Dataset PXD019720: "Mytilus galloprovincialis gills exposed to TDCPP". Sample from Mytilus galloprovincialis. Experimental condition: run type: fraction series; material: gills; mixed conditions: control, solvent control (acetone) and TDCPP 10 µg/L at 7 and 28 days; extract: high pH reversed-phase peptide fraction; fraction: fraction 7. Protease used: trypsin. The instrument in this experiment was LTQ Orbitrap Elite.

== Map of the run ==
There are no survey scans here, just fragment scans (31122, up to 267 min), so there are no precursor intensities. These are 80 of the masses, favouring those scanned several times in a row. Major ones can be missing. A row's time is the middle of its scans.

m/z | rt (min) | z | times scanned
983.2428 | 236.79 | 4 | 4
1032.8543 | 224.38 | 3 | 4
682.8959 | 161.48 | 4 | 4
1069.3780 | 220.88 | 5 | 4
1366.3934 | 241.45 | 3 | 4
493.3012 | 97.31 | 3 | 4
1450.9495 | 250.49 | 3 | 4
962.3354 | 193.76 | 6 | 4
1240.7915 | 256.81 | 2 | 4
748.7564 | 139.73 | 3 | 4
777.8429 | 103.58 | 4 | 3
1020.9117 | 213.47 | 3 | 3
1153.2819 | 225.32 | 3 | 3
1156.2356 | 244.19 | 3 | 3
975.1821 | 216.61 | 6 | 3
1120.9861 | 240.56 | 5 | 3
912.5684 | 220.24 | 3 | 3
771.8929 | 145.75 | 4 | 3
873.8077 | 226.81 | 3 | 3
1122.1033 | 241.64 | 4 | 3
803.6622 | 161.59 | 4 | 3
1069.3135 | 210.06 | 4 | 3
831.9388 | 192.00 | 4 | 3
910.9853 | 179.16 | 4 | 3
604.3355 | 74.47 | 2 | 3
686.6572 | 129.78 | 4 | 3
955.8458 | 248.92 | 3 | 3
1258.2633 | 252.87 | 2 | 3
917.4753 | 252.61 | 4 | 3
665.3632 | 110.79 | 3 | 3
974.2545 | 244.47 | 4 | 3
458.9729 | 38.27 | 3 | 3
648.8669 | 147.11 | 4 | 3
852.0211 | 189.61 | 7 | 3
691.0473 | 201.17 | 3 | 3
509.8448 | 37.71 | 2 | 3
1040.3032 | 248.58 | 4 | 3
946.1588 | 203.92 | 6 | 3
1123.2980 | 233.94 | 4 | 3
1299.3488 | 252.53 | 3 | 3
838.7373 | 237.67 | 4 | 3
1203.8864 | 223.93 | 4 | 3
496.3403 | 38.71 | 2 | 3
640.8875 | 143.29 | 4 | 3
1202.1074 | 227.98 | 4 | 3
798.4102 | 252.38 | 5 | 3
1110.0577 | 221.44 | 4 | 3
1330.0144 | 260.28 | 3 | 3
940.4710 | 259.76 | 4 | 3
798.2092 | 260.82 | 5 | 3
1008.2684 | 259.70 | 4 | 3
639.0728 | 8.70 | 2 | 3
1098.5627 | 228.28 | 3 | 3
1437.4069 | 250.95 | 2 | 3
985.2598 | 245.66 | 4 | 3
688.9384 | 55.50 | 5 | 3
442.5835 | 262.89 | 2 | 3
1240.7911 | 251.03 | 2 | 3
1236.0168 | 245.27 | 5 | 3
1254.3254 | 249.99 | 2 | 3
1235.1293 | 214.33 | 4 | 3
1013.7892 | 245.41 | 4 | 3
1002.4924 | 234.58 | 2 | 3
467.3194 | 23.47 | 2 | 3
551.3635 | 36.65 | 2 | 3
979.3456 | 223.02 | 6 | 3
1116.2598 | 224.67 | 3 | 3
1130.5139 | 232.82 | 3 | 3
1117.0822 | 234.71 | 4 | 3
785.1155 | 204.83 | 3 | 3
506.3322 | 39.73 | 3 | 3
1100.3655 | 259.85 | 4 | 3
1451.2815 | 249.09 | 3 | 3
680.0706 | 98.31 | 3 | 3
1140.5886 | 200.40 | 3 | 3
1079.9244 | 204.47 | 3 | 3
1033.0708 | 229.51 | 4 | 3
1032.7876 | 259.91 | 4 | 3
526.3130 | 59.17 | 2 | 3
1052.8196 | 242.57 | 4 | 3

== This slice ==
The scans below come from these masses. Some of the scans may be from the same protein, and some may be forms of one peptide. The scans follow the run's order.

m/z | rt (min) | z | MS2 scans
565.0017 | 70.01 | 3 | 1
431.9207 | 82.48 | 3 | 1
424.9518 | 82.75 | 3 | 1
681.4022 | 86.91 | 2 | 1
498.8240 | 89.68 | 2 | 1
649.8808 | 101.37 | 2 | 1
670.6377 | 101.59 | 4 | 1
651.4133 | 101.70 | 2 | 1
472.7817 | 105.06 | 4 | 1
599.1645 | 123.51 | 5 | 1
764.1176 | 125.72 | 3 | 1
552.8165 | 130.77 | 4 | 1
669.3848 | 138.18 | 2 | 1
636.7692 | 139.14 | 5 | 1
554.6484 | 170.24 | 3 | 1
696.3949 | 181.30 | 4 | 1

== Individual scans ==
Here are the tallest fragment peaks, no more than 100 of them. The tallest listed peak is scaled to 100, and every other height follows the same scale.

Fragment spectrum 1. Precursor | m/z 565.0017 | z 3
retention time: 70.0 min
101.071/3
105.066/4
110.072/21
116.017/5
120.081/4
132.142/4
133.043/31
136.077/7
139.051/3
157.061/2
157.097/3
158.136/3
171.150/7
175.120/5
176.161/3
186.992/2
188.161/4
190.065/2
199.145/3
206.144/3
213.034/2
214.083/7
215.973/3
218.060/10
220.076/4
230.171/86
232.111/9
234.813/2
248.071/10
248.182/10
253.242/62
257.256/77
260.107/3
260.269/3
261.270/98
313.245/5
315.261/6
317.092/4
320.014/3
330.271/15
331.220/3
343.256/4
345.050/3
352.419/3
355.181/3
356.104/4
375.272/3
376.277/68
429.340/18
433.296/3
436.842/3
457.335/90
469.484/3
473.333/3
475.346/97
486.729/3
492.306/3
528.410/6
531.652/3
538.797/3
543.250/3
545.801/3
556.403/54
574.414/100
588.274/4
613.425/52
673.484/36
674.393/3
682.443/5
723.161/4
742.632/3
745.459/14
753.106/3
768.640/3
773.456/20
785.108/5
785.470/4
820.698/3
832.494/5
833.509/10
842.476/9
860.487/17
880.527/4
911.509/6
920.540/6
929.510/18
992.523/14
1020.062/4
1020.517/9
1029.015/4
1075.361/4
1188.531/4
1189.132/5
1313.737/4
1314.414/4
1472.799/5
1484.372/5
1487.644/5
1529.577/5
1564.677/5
Peak labels:
| m/z | ion |
|---|---|
| 133.043 | immonium C(cam) |
| 157.097 | internal VG |
| 171.150 | internal VV-CO |
| 190.065 | internal GC[Carbamidomethyl]-CO |
| 199.145 | internal VV |
| 218.060 | internal GC[Carbamidomethyl] |
| 220.076 | internal C[Carbamidomethyl]S-CO |
| 230.171 | tag ion |
| 232.111 | internal C[Carbamidomethyl]V-CO |
| 248.071 | internal C[Carbamidomethyl]S |
| 260.107 | internal C[Carbamidomethyl]V |
| 330.271 | a1 |
| 376.277 | y1 |
| 429.340 | a2 |
| 457.335 | b2 |
| 475.346 | y2 |
| 528.410 | a3 |
| 556.403 | b3 |
| 574.414 | y3 |
| 613.425 | b4 |
| 673.484 | y4 |
| 745.459 | a5 |
| 773.456 | b5 |
| 832.494 | a6 |
| 833.509 | y5 |
| 842.476 | b6-H2O |
| 860.487 | b6 |
| 920.540 | y6 |
| 992.523 | a7 |
| 1020.517 | b7 |
Assignment: K[TMT6plex]VVGC[Carbamidomethyl]SC[Carbamidomethyl]VVVK[TMT6plex]
Confidence in the match: 0.99
Source protein: 40S ribosomal protein S12 (MGAL_10B089886, A0A8B6D961)

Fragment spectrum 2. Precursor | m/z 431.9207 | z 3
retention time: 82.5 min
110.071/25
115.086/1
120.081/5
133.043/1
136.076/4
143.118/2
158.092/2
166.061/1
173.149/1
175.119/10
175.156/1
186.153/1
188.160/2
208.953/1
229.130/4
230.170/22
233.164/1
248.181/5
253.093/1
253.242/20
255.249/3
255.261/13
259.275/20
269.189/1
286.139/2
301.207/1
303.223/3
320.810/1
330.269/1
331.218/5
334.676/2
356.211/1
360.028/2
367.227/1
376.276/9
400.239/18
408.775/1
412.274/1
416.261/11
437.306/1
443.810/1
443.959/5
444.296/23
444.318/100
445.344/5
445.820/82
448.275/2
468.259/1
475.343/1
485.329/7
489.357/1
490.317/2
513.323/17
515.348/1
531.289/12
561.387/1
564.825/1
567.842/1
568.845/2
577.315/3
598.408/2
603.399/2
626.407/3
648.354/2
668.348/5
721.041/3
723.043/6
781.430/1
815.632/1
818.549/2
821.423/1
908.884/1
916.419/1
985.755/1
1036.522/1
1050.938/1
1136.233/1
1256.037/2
Peak labels:
| m/z | ion |
|---|---|
| 110.071 | immonium H |
| 158.092 | y1-NH3 |
| 175.119 | y1 |
| 229.130 | y2-NH3 |
| 230.170 | tag ion |
| 286.139 | internal DGL |
| 303.223 | a1 |
| 331.218 | b1 |
| 334.676 | y6 2+ |
| 400.239 | b2 |
| 416.261 | y4 |
| 468.259 | b7 2+ |
| 485.329 | a3 |
| 513.323 | b3 |
| 531.289 | y5 |
| 598.408 | a4 |
| 626.407 | b4 |
| 668.348 | y6 |
| 781.430 | y7 |
Assignment: [TMT6plex]-TS[Dehydrated]LIHDGLAR
Confidence in the match: 0.85
Other contenders: none of these, 0.15
Source protein: 40S ribosomal protein S12 (MGAL_10B089886, A0A8B6D961)

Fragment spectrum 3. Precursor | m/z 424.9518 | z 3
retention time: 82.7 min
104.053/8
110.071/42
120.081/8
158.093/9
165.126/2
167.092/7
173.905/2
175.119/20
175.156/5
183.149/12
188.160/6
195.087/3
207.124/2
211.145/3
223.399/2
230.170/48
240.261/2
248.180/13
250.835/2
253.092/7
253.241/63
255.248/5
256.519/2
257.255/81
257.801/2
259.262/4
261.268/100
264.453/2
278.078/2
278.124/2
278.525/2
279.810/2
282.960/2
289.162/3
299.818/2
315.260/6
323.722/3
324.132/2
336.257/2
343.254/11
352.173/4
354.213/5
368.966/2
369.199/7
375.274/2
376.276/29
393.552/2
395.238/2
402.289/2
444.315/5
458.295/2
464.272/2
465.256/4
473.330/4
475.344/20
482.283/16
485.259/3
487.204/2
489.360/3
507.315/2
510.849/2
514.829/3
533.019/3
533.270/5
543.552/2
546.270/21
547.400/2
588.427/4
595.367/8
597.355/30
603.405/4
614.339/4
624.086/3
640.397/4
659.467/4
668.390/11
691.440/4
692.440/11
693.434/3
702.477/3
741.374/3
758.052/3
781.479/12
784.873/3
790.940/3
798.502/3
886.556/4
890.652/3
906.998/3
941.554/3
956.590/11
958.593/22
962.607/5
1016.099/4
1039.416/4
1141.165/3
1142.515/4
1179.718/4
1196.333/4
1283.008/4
Peak labels:
| m/z | ion |
|---|---|
| 230.170 | tag ion |
| 315.260 | a1 |
| 343.254 | b1 |
| 376.276 | y1 |
| 475.344 | y2 |
| 588.427 | y3 |
| 597.355 | b3-NH3 |
| 659.467 | y4 |
| 668.390 | b4-NH3 |
| 781.479 | b5-NH3 |
| 798.502 | b5 |
Assignment: [TMT6plex]-LRDALVK[TMT6plex]
Confidence in the match: 0.75
Other contenders: none of these, 0.25
Source protein: Dynactin 1 (MGAL_10B052977, A0A8B6EGU4), if the peptide is right

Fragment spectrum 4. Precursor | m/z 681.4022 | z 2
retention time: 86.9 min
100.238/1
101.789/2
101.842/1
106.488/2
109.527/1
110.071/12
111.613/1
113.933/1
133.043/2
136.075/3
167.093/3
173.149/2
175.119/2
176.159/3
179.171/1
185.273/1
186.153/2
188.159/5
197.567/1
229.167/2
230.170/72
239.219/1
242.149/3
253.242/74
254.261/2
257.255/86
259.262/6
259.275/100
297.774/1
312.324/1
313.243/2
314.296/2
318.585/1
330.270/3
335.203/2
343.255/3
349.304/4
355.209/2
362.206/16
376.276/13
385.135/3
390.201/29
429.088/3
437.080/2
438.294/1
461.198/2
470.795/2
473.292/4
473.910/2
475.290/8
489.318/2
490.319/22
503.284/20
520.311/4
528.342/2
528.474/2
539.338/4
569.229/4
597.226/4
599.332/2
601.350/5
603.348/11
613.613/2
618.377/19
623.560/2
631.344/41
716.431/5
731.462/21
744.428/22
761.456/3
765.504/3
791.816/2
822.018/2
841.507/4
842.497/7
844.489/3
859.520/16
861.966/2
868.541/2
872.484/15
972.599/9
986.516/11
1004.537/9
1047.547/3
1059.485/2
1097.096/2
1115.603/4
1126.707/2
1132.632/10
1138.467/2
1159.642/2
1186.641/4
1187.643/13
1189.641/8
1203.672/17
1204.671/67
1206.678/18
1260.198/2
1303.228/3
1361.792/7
Peak labels:
| m/z | ion |
|---|---|
| 133.043 | immonium C(cam) |
| 230.170 | tag ion |
| 362.206 | a1 |
| 376.276 | y1 |
| 390.201 | b1 |
| 473.292 | y2-NH3 |
| 475.290 | a2 |
| 490.319 | y2 |
| 503.284 | b2 |
| 601.350 | y3-NH3 |
| 603.348 | a3 |
| 618.377 | y3 |
| 631.344 | b3 |
| 716.431 | a4 |
| 731.462 | y4 |
| 744.428 | b4 |
| 842.497 | y5-NH3 |
| 844.489 | a5 |
| 859.520 | y5 |
| 872.484 | b5 |
| 972.599 | y6 |
| 1361.792 | precursor |
Assignment: [TMT6plex]-C[Carbamidomethyl]LQLQNK[TMT6plex]
Confidence in the match: 0.99
Source protein: Ribosome-binding protein 1 (MGAL_10B058790, A0A8B6CZE9)

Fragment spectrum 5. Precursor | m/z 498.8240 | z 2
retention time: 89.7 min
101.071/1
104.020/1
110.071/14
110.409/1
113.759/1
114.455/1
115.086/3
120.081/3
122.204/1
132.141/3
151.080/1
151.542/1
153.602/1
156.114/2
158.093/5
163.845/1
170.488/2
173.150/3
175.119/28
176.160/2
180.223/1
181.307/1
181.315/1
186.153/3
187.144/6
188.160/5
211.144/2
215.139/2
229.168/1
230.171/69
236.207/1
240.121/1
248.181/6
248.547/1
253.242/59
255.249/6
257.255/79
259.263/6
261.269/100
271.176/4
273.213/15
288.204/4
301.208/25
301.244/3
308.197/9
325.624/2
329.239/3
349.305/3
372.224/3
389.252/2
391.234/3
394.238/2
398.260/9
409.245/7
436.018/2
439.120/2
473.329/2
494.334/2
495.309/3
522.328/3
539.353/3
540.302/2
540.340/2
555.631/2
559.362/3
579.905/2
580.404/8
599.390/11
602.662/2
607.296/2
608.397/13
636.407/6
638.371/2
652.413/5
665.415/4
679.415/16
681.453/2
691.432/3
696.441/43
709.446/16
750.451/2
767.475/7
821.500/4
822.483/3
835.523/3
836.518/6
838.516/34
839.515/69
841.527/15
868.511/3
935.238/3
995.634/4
Peak labels:
| m/z | ion |
|---|---|
| 158.093 | y1-NH3 |
| 175.119 | y1 |
| 230.171 | tag ion |
| 271.176 | y2-NH3 |
| 273.213 | a1 |
| 288.204 | y2 |
| 301.208 | b1 |
| 308.197 | internal PPI |
| 372.224 | y3-NH3 |
| 389.252 | y3 |
| 398.260 | b2 |
| 409.245 | internal PPIT |
| 495.309 | b3 |
| 522.328 | internal PPITL |
| 580.404 | a4 |
| 599.390 | y5 |
| 608.397 | b4 |
| 679.415 | y6-NH3 |
| 681.453 | a5 |
| 691.432 | b5-H2O |
| 696.441 | y6 |
| 709.446 | b5 |
Assignment: [TMT6plex]-APPITLR
Confidence in the match: 0.99
Source protein: Eukaryotic translation initiation factor 2A (MGAL_10B076953, A0A8B6EZ91)

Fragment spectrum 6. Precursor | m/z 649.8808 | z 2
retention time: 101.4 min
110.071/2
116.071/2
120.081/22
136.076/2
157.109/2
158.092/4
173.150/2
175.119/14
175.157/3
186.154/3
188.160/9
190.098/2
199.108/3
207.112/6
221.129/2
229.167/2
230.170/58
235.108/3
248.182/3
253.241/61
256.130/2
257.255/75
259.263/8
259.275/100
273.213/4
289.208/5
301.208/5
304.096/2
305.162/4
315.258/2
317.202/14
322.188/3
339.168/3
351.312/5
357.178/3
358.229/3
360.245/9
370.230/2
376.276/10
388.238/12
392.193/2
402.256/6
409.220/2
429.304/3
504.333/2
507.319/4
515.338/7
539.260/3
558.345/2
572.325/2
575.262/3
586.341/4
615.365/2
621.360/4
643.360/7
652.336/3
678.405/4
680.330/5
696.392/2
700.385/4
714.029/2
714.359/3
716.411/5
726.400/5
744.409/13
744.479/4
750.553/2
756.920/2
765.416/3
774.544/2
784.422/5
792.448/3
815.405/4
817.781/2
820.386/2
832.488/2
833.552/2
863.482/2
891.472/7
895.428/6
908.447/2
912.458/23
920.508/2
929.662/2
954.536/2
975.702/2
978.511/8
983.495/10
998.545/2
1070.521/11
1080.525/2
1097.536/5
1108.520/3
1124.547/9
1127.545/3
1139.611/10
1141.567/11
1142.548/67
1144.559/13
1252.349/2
Peak labels:
| m/z | ion |
|---|---|
| 136.076 | immonium Y |
| 230.170 | tag ion |
| 273.213 | a1 |
| 301.208 | b1 |
| 376.276 | y1 |
| 402.256 | b2 |
| 507.319 | y2 |
| 515.338 | b3 |
| 621.360 | y3 |
| 678.405 | b4 |
| 784.422 | y4 |
| 792.448 | b5 |
| 998.545 | y6 |
Assignment: [TMT6plex]-ATLYNMK[TMT6plex]
Confidence in the match: 0.90
Source protein: Eukaryotic translation initiation factor 2A (MGAL_10B076953, A0A8B6EZ91)
Probably mixed in: [TMT6plex]-SAPTGTFSFR, 2+, precursor 650.35. Ions: y1 175.119, y2 322.188, b2 388.238, y3 409.220, b4 586.341, b5 643.360, y6 714.359, b6 744.409, y7 815.405, b7 891.472, y8 912.458, b8 978.511, y9 983.495

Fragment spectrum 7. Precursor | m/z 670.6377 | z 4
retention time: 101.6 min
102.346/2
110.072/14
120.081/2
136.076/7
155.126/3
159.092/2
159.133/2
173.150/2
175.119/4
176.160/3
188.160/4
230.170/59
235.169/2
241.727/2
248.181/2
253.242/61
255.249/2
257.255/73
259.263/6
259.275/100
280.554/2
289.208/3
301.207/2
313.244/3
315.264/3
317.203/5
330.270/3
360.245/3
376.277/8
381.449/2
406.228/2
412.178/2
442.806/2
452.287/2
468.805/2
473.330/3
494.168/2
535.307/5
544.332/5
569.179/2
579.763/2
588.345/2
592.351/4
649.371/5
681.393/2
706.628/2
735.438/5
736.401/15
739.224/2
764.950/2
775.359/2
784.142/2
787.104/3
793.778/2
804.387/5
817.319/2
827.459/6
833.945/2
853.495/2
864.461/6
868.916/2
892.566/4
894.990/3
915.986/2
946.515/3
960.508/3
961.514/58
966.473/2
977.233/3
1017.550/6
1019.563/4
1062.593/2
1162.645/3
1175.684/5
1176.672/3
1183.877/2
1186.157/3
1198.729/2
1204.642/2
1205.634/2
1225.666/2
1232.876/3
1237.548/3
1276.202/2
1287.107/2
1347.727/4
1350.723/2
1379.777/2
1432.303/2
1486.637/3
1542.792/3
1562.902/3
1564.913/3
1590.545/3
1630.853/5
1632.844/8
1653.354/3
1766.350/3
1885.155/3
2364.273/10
Peak labels:
| m/z | ion |
|---|---|
| 120.081 | immonium F |
| 159.092 | immonium W |
| 230.170 | tag ion |
| 289.208 | a1 |
| 317.203 | b1 |
| 360.245 | a2 |
| 376.277 | y1 |
| 535.307 | b3 |
| 588.345 | b7 2+ |
| 592.351 | y3 |
| 649.371 | y4 |
| 736.401 | y5 |
| 864.461 | y6 |
| 892.566 | b4 |
| 961.514 | y7 |
| 1175.684 | b7 |
Assignment: [TMT6plex]-SAFK[TMT6plex]PADWK[TMT6plex]PQSGSEK[TMT6plex]
Confidence in the match: 0.99
Source protein: Protein odr-4 homolog (MGAL_10B038810, A0A8B6GPU9)

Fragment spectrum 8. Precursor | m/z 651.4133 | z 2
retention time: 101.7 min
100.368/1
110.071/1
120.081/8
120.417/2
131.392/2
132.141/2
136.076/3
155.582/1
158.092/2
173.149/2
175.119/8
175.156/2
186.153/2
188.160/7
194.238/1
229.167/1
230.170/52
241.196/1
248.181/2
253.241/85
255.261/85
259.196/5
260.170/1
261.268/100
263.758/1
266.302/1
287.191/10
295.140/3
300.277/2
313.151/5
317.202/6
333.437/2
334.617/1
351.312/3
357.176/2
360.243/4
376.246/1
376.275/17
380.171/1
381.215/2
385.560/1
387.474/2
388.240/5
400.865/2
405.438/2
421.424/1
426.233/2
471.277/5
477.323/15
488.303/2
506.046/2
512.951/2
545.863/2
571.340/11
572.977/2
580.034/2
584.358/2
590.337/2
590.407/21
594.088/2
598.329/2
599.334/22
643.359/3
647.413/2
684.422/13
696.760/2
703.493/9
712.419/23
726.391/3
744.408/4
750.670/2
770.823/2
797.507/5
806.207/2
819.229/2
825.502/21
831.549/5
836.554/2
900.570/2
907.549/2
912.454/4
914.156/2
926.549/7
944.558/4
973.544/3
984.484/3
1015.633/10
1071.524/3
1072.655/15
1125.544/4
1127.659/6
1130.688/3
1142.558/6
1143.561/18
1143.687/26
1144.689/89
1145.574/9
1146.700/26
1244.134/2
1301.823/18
Peak labels:
| m/z | ion |
|---|---|
| 230.170 | tag ion |
| 259.196 | a1 |
| 287.191 | b1 |
| 376.275 | y1 |
| 471.277 | b3 |
| 477.323 | y2 |
| 571.340 | a4 |
| 590.407 | y3 |
| 599.334 | b4 |
| 684.422 | a5 |
| 703.493 | y4 |
| 712.419 | b5 |
| 797.507 | a6 |
| 825.502 | b6 |
| 831.549 | y5 |
| 900.570 | y6-H2O |
| 926.549 | b7 |
| 1015.633 | y7 |
| 1301.823 | precursor |
Assignment: [TMT6plex]-GPSQLLTK[TMT6plex]
Confidence in the match: 0.99
Source protein: WD repeat-containing protein 63 (MGAL_10B057139, A0A8B6FPZ4)

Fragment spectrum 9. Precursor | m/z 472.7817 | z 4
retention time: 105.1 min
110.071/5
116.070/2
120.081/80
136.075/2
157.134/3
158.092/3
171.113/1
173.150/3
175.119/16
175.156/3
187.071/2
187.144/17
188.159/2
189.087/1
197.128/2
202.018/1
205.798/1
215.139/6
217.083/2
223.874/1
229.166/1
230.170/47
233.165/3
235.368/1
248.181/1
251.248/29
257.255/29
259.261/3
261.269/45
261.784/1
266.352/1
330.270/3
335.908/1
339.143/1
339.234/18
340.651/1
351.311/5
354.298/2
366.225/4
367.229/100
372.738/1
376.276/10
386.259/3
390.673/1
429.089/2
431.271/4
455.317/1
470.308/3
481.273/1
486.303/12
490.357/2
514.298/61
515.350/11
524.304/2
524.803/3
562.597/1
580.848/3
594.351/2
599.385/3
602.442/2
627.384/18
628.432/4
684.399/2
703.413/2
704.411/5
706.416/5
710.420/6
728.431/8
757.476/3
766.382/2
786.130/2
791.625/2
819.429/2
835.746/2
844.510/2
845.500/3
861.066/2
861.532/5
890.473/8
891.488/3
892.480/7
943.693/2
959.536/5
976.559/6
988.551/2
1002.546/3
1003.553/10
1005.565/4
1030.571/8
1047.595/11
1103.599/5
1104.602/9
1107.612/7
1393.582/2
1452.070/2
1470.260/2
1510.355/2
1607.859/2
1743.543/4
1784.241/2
Peak labels:
| m/z | ion |
|---|---|
| 110.071 | immonium H |
| 120.081 | immonium F |
| 158.092 | y1-NH3 |
| 175.119 | y1 |
| 187.071 | internal AD |
| 187.144 | internal LT-CO |
| 189.087 | internal SE-CO |
| 197.128 | internal LT-H2O |
| 215.139 | internal LT |
| 217.083 | internal SE |
| 230.170 | tag ion |
| 339.234 | a1 |
| 367.229 | b1 |
| 431.271 | y5 2+ |
| 486.303 | a2 |
| 514.298 | b2 |
| 515.350 | y2-NH3 |
| 524.304 | y7 2+ |
| 580.848 | y8 2+ |
| 599.385 | a3 |
| 627.384 | b3 |
| 628.432 | y3-NH3 |
| 710.420 | b4-H2O |
| 728.431 | b4 |
| 757.476 | y4-NH3 |
| 844.510 | y5-NH3 |
| 861.532 | y5 |
| 959.536 | y6-NH3 |
| 976.559 | y6 |
| 1030.571 | y7-NH3 |
| 1047.595 | y7 |
Assignment: [TMT6plex]-HFLTLADSEIK[TMT6plex]R
Confidence in the match: 0.99
Source protein: Wolfamin (MGAL_10B060138, A0A8B6EXV9)

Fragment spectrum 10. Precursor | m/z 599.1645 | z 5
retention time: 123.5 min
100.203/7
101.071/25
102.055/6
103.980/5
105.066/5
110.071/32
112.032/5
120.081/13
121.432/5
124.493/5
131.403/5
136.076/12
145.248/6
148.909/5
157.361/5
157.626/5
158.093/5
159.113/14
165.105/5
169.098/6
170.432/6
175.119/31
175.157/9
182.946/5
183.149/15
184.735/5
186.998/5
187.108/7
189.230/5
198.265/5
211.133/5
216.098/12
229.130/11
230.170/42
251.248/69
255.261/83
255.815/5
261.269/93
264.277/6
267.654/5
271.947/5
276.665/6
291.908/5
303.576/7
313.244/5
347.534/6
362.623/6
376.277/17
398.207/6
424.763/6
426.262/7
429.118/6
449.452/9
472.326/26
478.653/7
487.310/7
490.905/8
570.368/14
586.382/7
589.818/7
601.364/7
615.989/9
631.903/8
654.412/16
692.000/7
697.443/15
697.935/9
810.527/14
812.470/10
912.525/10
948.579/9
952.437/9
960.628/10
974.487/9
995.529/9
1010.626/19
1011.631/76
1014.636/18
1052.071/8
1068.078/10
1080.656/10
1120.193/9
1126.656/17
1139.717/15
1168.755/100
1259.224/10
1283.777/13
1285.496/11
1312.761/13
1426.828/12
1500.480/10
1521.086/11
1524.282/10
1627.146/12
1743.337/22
Peak labels:
| m/z | ion |
|---|---|
| 101.071 | immonium Q |
| 102.055 | immonium E |
| 158.093 | y1-NH3 |
| 175.119 | y1 |
| 229.130 | y2-NH3 |
| 230.170 | tag ion |
| 472.326 | y4 |
| 570.368 | b6 2+ |
| 601.364 | y5 |
| 654.412 | b8 2+ |
| 697.443 | internal PIK[TMT6plex]E |
| 697.935 | b9 2+ |
| 810.527 | internal PIK[TMT6plex]EL |
| 912.525 | b13 2+ |
| 1068.078 | y18-NH3 2+ |
| 1139.717 | b6 |
| 1168.755 | y8 |
| 1283.777 | y9 |
Assignment: [TMT6plex]-RK[TMT6plex]PGLEPASQSVDPIK[TMT6plex]ELIAR
Confidence in the match: 0.90
Source protein: Dynactin 1 (MGAL_10B052977, A0A8B6EGU4)

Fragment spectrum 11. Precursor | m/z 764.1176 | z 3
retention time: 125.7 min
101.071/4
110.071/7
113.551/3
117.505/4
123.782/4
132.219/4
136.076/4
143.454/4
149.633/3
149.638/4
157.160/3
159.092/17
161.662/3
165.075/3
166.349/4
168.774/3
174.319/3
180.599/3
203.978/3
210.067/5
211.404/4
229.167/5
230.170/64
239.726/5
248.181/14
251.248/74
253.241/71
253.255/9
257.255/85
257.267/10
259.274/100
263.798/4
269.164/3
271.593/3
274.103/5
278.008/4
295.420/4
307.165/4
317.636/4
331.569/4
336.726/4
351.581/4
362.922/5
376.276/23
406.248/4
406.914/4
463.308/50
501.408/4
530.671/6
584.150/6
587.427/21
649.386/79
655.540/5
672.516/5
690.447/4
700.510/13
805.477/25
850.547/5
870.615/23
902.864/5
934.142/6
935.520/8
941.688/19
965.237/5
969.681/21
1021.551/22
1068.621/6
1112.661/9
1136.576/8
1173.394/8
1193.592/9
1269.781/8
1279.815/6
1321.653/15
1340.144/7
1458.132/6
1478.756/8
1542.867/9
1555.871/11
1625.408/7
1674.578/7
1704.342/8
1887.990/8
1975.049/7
Peak labels:
| m/z | ion |
|---|---|
| 101.071 | immonium Q |
| 159.092 | immonium W |
| 230.170 | tag ion |
| 274.103 | internal SEG |
| 376.276 | y1 |
| 463.308 | y2 |
| 587.427 | b1 |
| 649.386 | y3 |
| 672.516 | a2 |
| 700.510 | b2 |
| 805.477 | y5 |
| 870.615 | b4 |
| 941.688 | a5 |
| 969.681 | b5 |
| 1021.551 | y7 |
| 1136.576 | y8 |
| 1193.592 | y9 |
| 1269.781 | b8 |
| 1321.653 | y10 |
| 1542.867 | b11 |
Assignment: [TMT6plex]-K[TMT6plex]LIGVQGDSEGVWSK[TMT6plex]
Confidence in the match: 0.99
Source protein: Ribosome-binding protein 1 (MGAL_10B058790, A0A8B6CZE9)

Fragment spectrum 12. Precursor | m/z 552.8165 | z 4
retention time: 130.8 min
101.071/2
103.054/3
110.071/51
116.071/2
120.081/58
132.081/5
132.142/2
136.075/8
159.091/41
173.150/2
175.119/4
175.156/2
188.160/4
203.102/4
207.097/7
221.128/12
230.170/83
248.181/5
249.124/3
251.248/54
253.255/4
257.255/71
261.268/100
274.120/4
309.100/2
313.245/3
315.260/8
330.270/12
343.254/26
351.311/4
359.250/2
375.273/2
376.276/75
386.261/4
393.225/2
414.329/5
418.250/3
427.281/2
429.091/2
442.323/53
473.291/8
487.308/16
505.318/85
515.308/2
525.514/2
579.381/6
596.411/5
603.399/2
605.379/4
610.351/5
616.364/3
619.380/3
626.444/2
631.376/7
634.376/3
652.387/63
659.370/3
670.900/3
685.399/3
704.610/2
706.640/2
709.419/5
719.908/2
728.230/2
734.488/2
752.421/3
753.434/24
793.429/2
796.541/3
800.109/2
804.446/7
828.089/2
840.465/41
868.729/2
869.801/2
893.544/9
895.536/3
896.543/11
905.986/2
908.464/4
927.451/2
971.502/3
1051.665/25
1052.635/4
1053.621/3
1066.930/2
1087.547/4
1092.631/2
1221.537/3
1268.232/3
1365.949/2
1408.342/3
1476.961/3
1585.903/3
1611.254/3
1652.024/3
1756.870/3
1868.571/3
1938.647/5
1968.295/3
Peak labels:
| m/z | ion |
|---|---|
| 110.071 | immonium H |
| 120.081 | immonium F |
| 159.091 | immonium W |
| 221.128 | internal TF-CO |
| 230.170 | tag ion |
| 249.124 | internal TF |
| 315.260 | a1 |
| 343.254 | b1 |
| 359.250 | y1-NH3 |
| 376.276 | y1 |
| 414.329 | a2 |
| 442.323 | b2 |
| 473.291 | internal K[TMT6plex]D |
| 487.308 | y2-H2O |
| 505.318 | y2 |
| 579.381 | b3 |
| 610.351 | internal HK[TMT6plex]D |
| 619.380 | b6 2+ |
| 634.376 | y3-H2O |
| 652.387 | y3 |
| 659.370 | internal K[TMT6plex]DW |
| 709.419 | internal VHK[TMT6plex]D |
| 753.434 | y4 |
| 840.465 | y5 |
| 971.502 | y6 |
| 1051.665 | b5 |
Assignment: [TMT6plex]-LVHK[TMT6plex]DWMSTFEK[TMT6plex]
Confidence in the match: 0.99
Source protein: Ribosome-binding protein 1 (MGAL_10B058790, A0A8B6CZE9)

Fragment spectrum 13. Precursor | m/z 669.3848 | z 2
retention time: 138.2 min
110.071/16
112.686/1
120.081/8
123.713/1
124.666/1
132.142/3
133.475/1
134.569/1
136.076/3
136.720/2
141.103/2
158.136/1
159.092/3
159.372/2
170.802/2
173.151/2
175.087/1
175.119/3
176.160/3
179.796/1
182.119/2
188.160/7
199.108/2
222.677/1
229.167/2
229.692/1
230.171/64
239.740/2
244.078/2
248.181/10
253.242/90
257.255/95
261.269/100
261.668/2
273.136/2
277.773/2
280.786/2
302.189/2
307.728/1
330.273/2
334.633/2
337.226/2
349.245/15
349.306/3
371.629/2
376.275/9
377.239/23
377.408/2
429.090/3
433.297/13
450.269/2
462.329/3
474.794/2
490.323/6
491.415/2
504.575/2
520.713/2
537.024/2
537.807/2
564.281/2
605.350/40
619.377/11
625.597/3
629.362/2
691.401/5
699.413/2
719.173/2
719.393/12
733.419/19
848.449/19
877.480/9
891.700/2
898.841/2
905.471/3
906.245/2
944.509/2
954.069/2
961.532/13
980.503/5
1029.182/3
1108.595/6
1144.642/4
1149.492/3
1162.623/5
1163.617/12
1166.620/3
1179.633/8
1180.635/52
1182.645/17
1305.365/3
Peak labels:
| m/z | ion |
|---|---|
| 120.081 | immonium F |
| 159.092 | immonium W |
| 230.171 | tag ion |
| 349.245 | a1 |
| 376.275 | y1 |
| 377.239 | b1 |
| 433.297 | y2 |
| 462.329 | a2 |
| 490.323 | b2 |
| 605.350 | b3 |
| 619.377 | y3 |
| 691.401 | a4 |
| 719.393 | b4 |
| 733.419 | y4 |
| 848.449 | y5 |
| 877.480 | a5 |
| 905.471 | b5 |
| 944.509 | y6-NH3 |
| 961.532 | y6 |
Assignment: [TMT6plex]-FIDNWGK[TMT6plex]
Confidence in the match: 0.99
Source protein: Fibrinogen C-terminal domain-containing protein (MGAL_10B063503, A0A8B6FRB7)

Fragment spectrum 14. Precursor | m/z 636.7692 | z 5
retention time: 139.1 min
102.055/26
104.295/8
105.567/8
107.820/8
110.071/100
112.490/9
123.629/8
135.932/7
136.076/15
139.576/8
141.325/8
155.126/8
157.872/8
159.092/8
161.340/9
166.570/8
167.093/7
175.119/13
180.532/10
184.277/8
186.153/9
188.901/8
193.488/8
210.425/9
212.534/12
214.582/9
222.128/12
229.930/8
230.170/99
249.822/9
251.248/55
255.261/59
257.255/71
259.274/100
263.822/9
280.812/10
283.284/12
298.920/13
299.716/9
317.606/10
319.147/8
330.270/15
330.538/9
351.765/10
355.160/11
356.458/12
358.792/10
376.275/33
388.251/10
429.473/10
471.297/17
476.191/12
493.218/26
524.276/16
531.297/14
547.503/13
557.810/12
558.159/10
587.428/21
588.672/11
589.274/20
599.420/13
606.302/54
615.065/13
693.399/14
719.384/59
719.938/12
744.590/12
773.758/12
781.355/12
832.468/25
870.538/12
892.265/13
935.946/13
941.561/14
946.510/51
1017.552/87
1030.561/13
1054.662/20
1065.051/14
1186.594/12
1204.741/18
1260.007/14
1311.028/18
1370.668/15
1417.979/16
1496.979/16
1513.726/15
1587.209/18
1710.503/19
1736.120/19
Peak labels:
| m/z | ion |
|---|---|
| 102.055 | immonium E |
| 110.071 | immonium H |
| 175.119 | y1 |
| 230.170 | tag ion |
| 355.160 | internal PGEA |
| 471.297 | b5 2+ |
| 476.191 | y4-NH3 |
| 493.218 | y4 |
| 587.428 | b1 |
| 589.274 | y5-NH3 |
| 606.302 | y5 |
| 719.384 | y6 |
| 719.938 | b10 2+ |
| 832.468 | y7 |
| 870.538 | b4 |
| 946.510 | y8 |
| 1017.552 | y9 |
| 1054.662 | b6 |
Assignment: [TMT6plex]-K[TMT6plex]PGEAIIEAAETHK[TMT6plex]ANLIIC[Carbamidomethyl]GTR
Confidence in the match: 0.99
Source protein: UspA domain-containing protein (MGAL_10B067044, A0A8B6GA85)

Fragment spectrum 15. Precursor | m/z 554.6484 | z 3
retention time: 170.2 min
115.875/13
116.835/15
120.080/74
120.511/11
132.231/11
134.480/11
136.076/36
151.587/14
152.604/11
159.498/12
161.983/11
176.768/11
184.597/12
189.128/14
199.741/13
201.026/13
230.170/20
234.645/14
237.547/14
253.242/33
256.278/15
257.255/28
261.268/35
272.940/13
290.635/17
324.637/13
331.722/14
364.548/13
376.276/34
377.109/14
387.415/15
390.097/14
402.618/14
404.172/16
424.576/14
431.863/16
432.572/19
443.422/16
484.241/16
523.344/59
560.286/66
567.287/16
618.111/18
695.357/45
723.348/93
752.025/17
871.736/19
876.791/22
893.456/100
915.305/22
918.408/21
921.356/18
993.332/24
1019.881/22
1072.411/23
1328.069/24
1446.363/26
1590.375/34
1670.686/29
Peak labels:
| m/z | ion |
|---|---|
| 120.080 | immonium F |
| 136.076 | immonium Y |
| 230.170 | tag ion |
| 376.276 | y1 |
| 523.344 | y2 |
| 560.286 | b4 |
| 695.357 | a5 |
| 723.348 | b5 |
| 893.456 | b7 |
Assignment: [TMT6plex]-DSAGYIGFVFK[TMT6plex]
Confidence in the match: 0.98
Source protein: Syntenin-1 (MGAL_10B005038, A0A8B6GFB3)

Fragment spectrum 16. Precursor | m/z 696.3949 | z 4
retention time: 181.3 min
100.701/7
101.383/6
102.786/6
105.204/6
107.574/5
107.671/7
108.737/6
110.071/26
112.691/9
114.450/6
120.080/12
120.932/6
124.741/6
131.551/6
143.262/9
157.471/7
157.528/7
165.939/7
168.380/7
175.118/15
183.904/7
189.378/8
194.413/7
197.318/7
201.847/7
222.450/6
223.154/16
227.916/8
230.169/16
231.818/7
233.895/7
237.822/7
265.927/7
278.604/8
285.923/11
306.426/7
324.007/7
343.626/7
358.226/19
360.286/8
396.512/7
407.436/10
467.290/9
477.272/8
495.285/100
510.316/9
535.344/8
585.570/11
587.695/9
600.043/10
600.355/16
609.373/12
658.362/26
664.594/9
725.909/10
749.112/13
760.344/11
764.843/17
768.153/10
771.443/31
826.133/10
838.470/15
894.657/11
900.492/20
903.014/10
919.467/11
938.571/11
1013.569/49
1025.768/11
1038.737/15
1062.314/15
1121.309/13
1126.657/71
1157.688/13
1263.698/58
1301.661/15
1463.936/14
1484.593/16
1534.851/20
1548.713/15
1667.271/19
Peak labels:
| m/z | ion |
|---|---|
| 110.071 | immonium H |
| 175.118 | y1 |
| 230.169 | tag ion |
| 358.226 | b1 |
| 467.290 | a2 |
| 477.272 | b2-H2O |
| 495.285 | b2 |
| 658.362 | y5 |
| 771.443 | y6 |
| 900.492 | y7 |
| 1013.569 | y8 |
| 1126.657 | y9 |
| 1263.698 | y10 |
| 1534.851 | y13 |
Assignment: [TMT6plex]-QHLLAVGDNAGTLHILEIPWSLR
Confidence in the match: 0.90
Source protein: WD repeat-containing protein 63 (MGAL_10B057139, A0A8B6FPZ4)

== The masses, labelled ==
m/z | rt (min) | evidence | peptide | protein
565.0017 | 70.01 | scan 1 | K[TMT6plex]VVGC[Carbamidomethyl]SC[Carbamidomethyl]VVVK[TMT6plex] | 40S ribosomal protein S12 (A0A8B6D961)
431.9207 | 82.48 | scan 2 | [TMT6plex]-TS[Dehydrated]LIHDGLAR | 40S ribosomal protein S12 (A0A8B6D961)
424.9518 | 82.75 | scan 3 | [TMT6plex]-LRDALVK[TMT6plex] (uncertain) | Dynactin 1 (A0A8B6EGU4), if the peptide is right
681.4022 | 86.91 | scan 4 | [TMT6plex]-C[Carbamidomethyl]LQLQNK[TMT6plex] | Ribosome-binding protein 1 (A0A8B6CZE9)
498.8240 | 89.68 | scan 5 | [TMT6plex]-APPITLR | Eukaryotic translation initiation factor 2A (A0A8B6EZ91)
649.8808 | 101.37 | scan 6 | [TMT6plex]-ATLYNMK[TMT6plex] | Eukaryotic translation initiation factor 2A (A0A8B6EZ91)
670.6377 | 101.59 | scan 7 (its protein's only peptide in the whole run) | [TMT6plex]-SAFK[TMT6plex]PADWK[TMT6plex]PQSGSEK[TMT6plex] | Protein odr-4 homolog (A0A8B6GPU9) (rests on one peptide)
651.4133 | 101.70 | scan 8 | [TMT6plex]-GPSQLLTK[TMT6plex] | WD repeat-containing protein 63 (A0A8B6FPZ4)
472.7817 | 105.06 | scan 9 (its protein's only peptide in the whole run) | [TMT6plex]-HFLTLADSEIK[TMT6plex]R | Wolfamin (A0A8B6EXV9) (rests on one peptide)
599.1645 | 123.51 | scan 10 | [TMT6plex]-RK[TMT6plex]PGLEPASQSVDPIK[TMT6plex]ELIAR | Dynactin 1 (A0A8B6EGU4)
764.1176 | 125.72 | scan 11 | [TMT6plex]-K[TMT6plex]LIGVQGDSEGVWSK[TMT6plex] | Ribosome-binding protein 1 (A0A8B6CZE9)
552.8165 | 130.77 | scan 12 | [TMT6plex]-LVHK[TMT6plex]DWMSTFEK[TMT6plex] | Ribosome-binding protein 1 (A0A8B6CZE9)
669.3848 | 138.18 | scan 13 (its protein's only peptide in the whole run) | [TMT6plex]-FIDNWGK[TMT6plex] | Fibrinogen C-terminal domain-containing protein (A0A8B6FRB7) (rests on one peptide)
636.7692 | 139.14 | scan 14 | [TMT6plex]-K[TMT6plex]PGEAIIEAAETHK[TMT6plex]ANLIIC[Carbamidomethyl]GTR | UspA domain-containing protein (A0A8B6GA85)
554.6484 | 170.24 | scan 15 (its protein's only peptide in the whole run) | [TMT6plex]-DSAGYIGFVFK[TMT6plex] | Syntenin-1 (A0A8B6GFB3) (rests on one peptide)
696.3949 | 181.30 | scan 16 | [TMT6plex]-QHLLAVGDNAGTLHILEIPWSLR | WD repeat-containing protein 63 (A0A8B6FPZ4)

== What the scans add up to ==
- Scans 1 and 2: 2 peptides of 40S ribosomal protein S12 (MGAL_10B089886, A0A8B6D961). These scans cover residues 30-39 and 108-118 of its 138 residues.
- Scans 4, 11 and 12: 3 peptides of Ribosome-binding protein 1 (MGAL_10B058790, A0A8B6CZE9). These scans cover residues 148-162, 480-491 and 606-612 of its 745 residues.
- Scans 5 and 6: 2 peptides of Eukaryotic translation initiation factor 2A (MGAL_10B076953, A0A8B6EZ91). These scans cover residues 2-8 and 294-300 of its 581 residues.
- Scans 8 and 16: 2 peptides of WD repeat-containing protein 63 (MGAL_10B057139, A0A8B6FPZ4). These scans cover residues 603-610 and 850-872 of its 966 residues.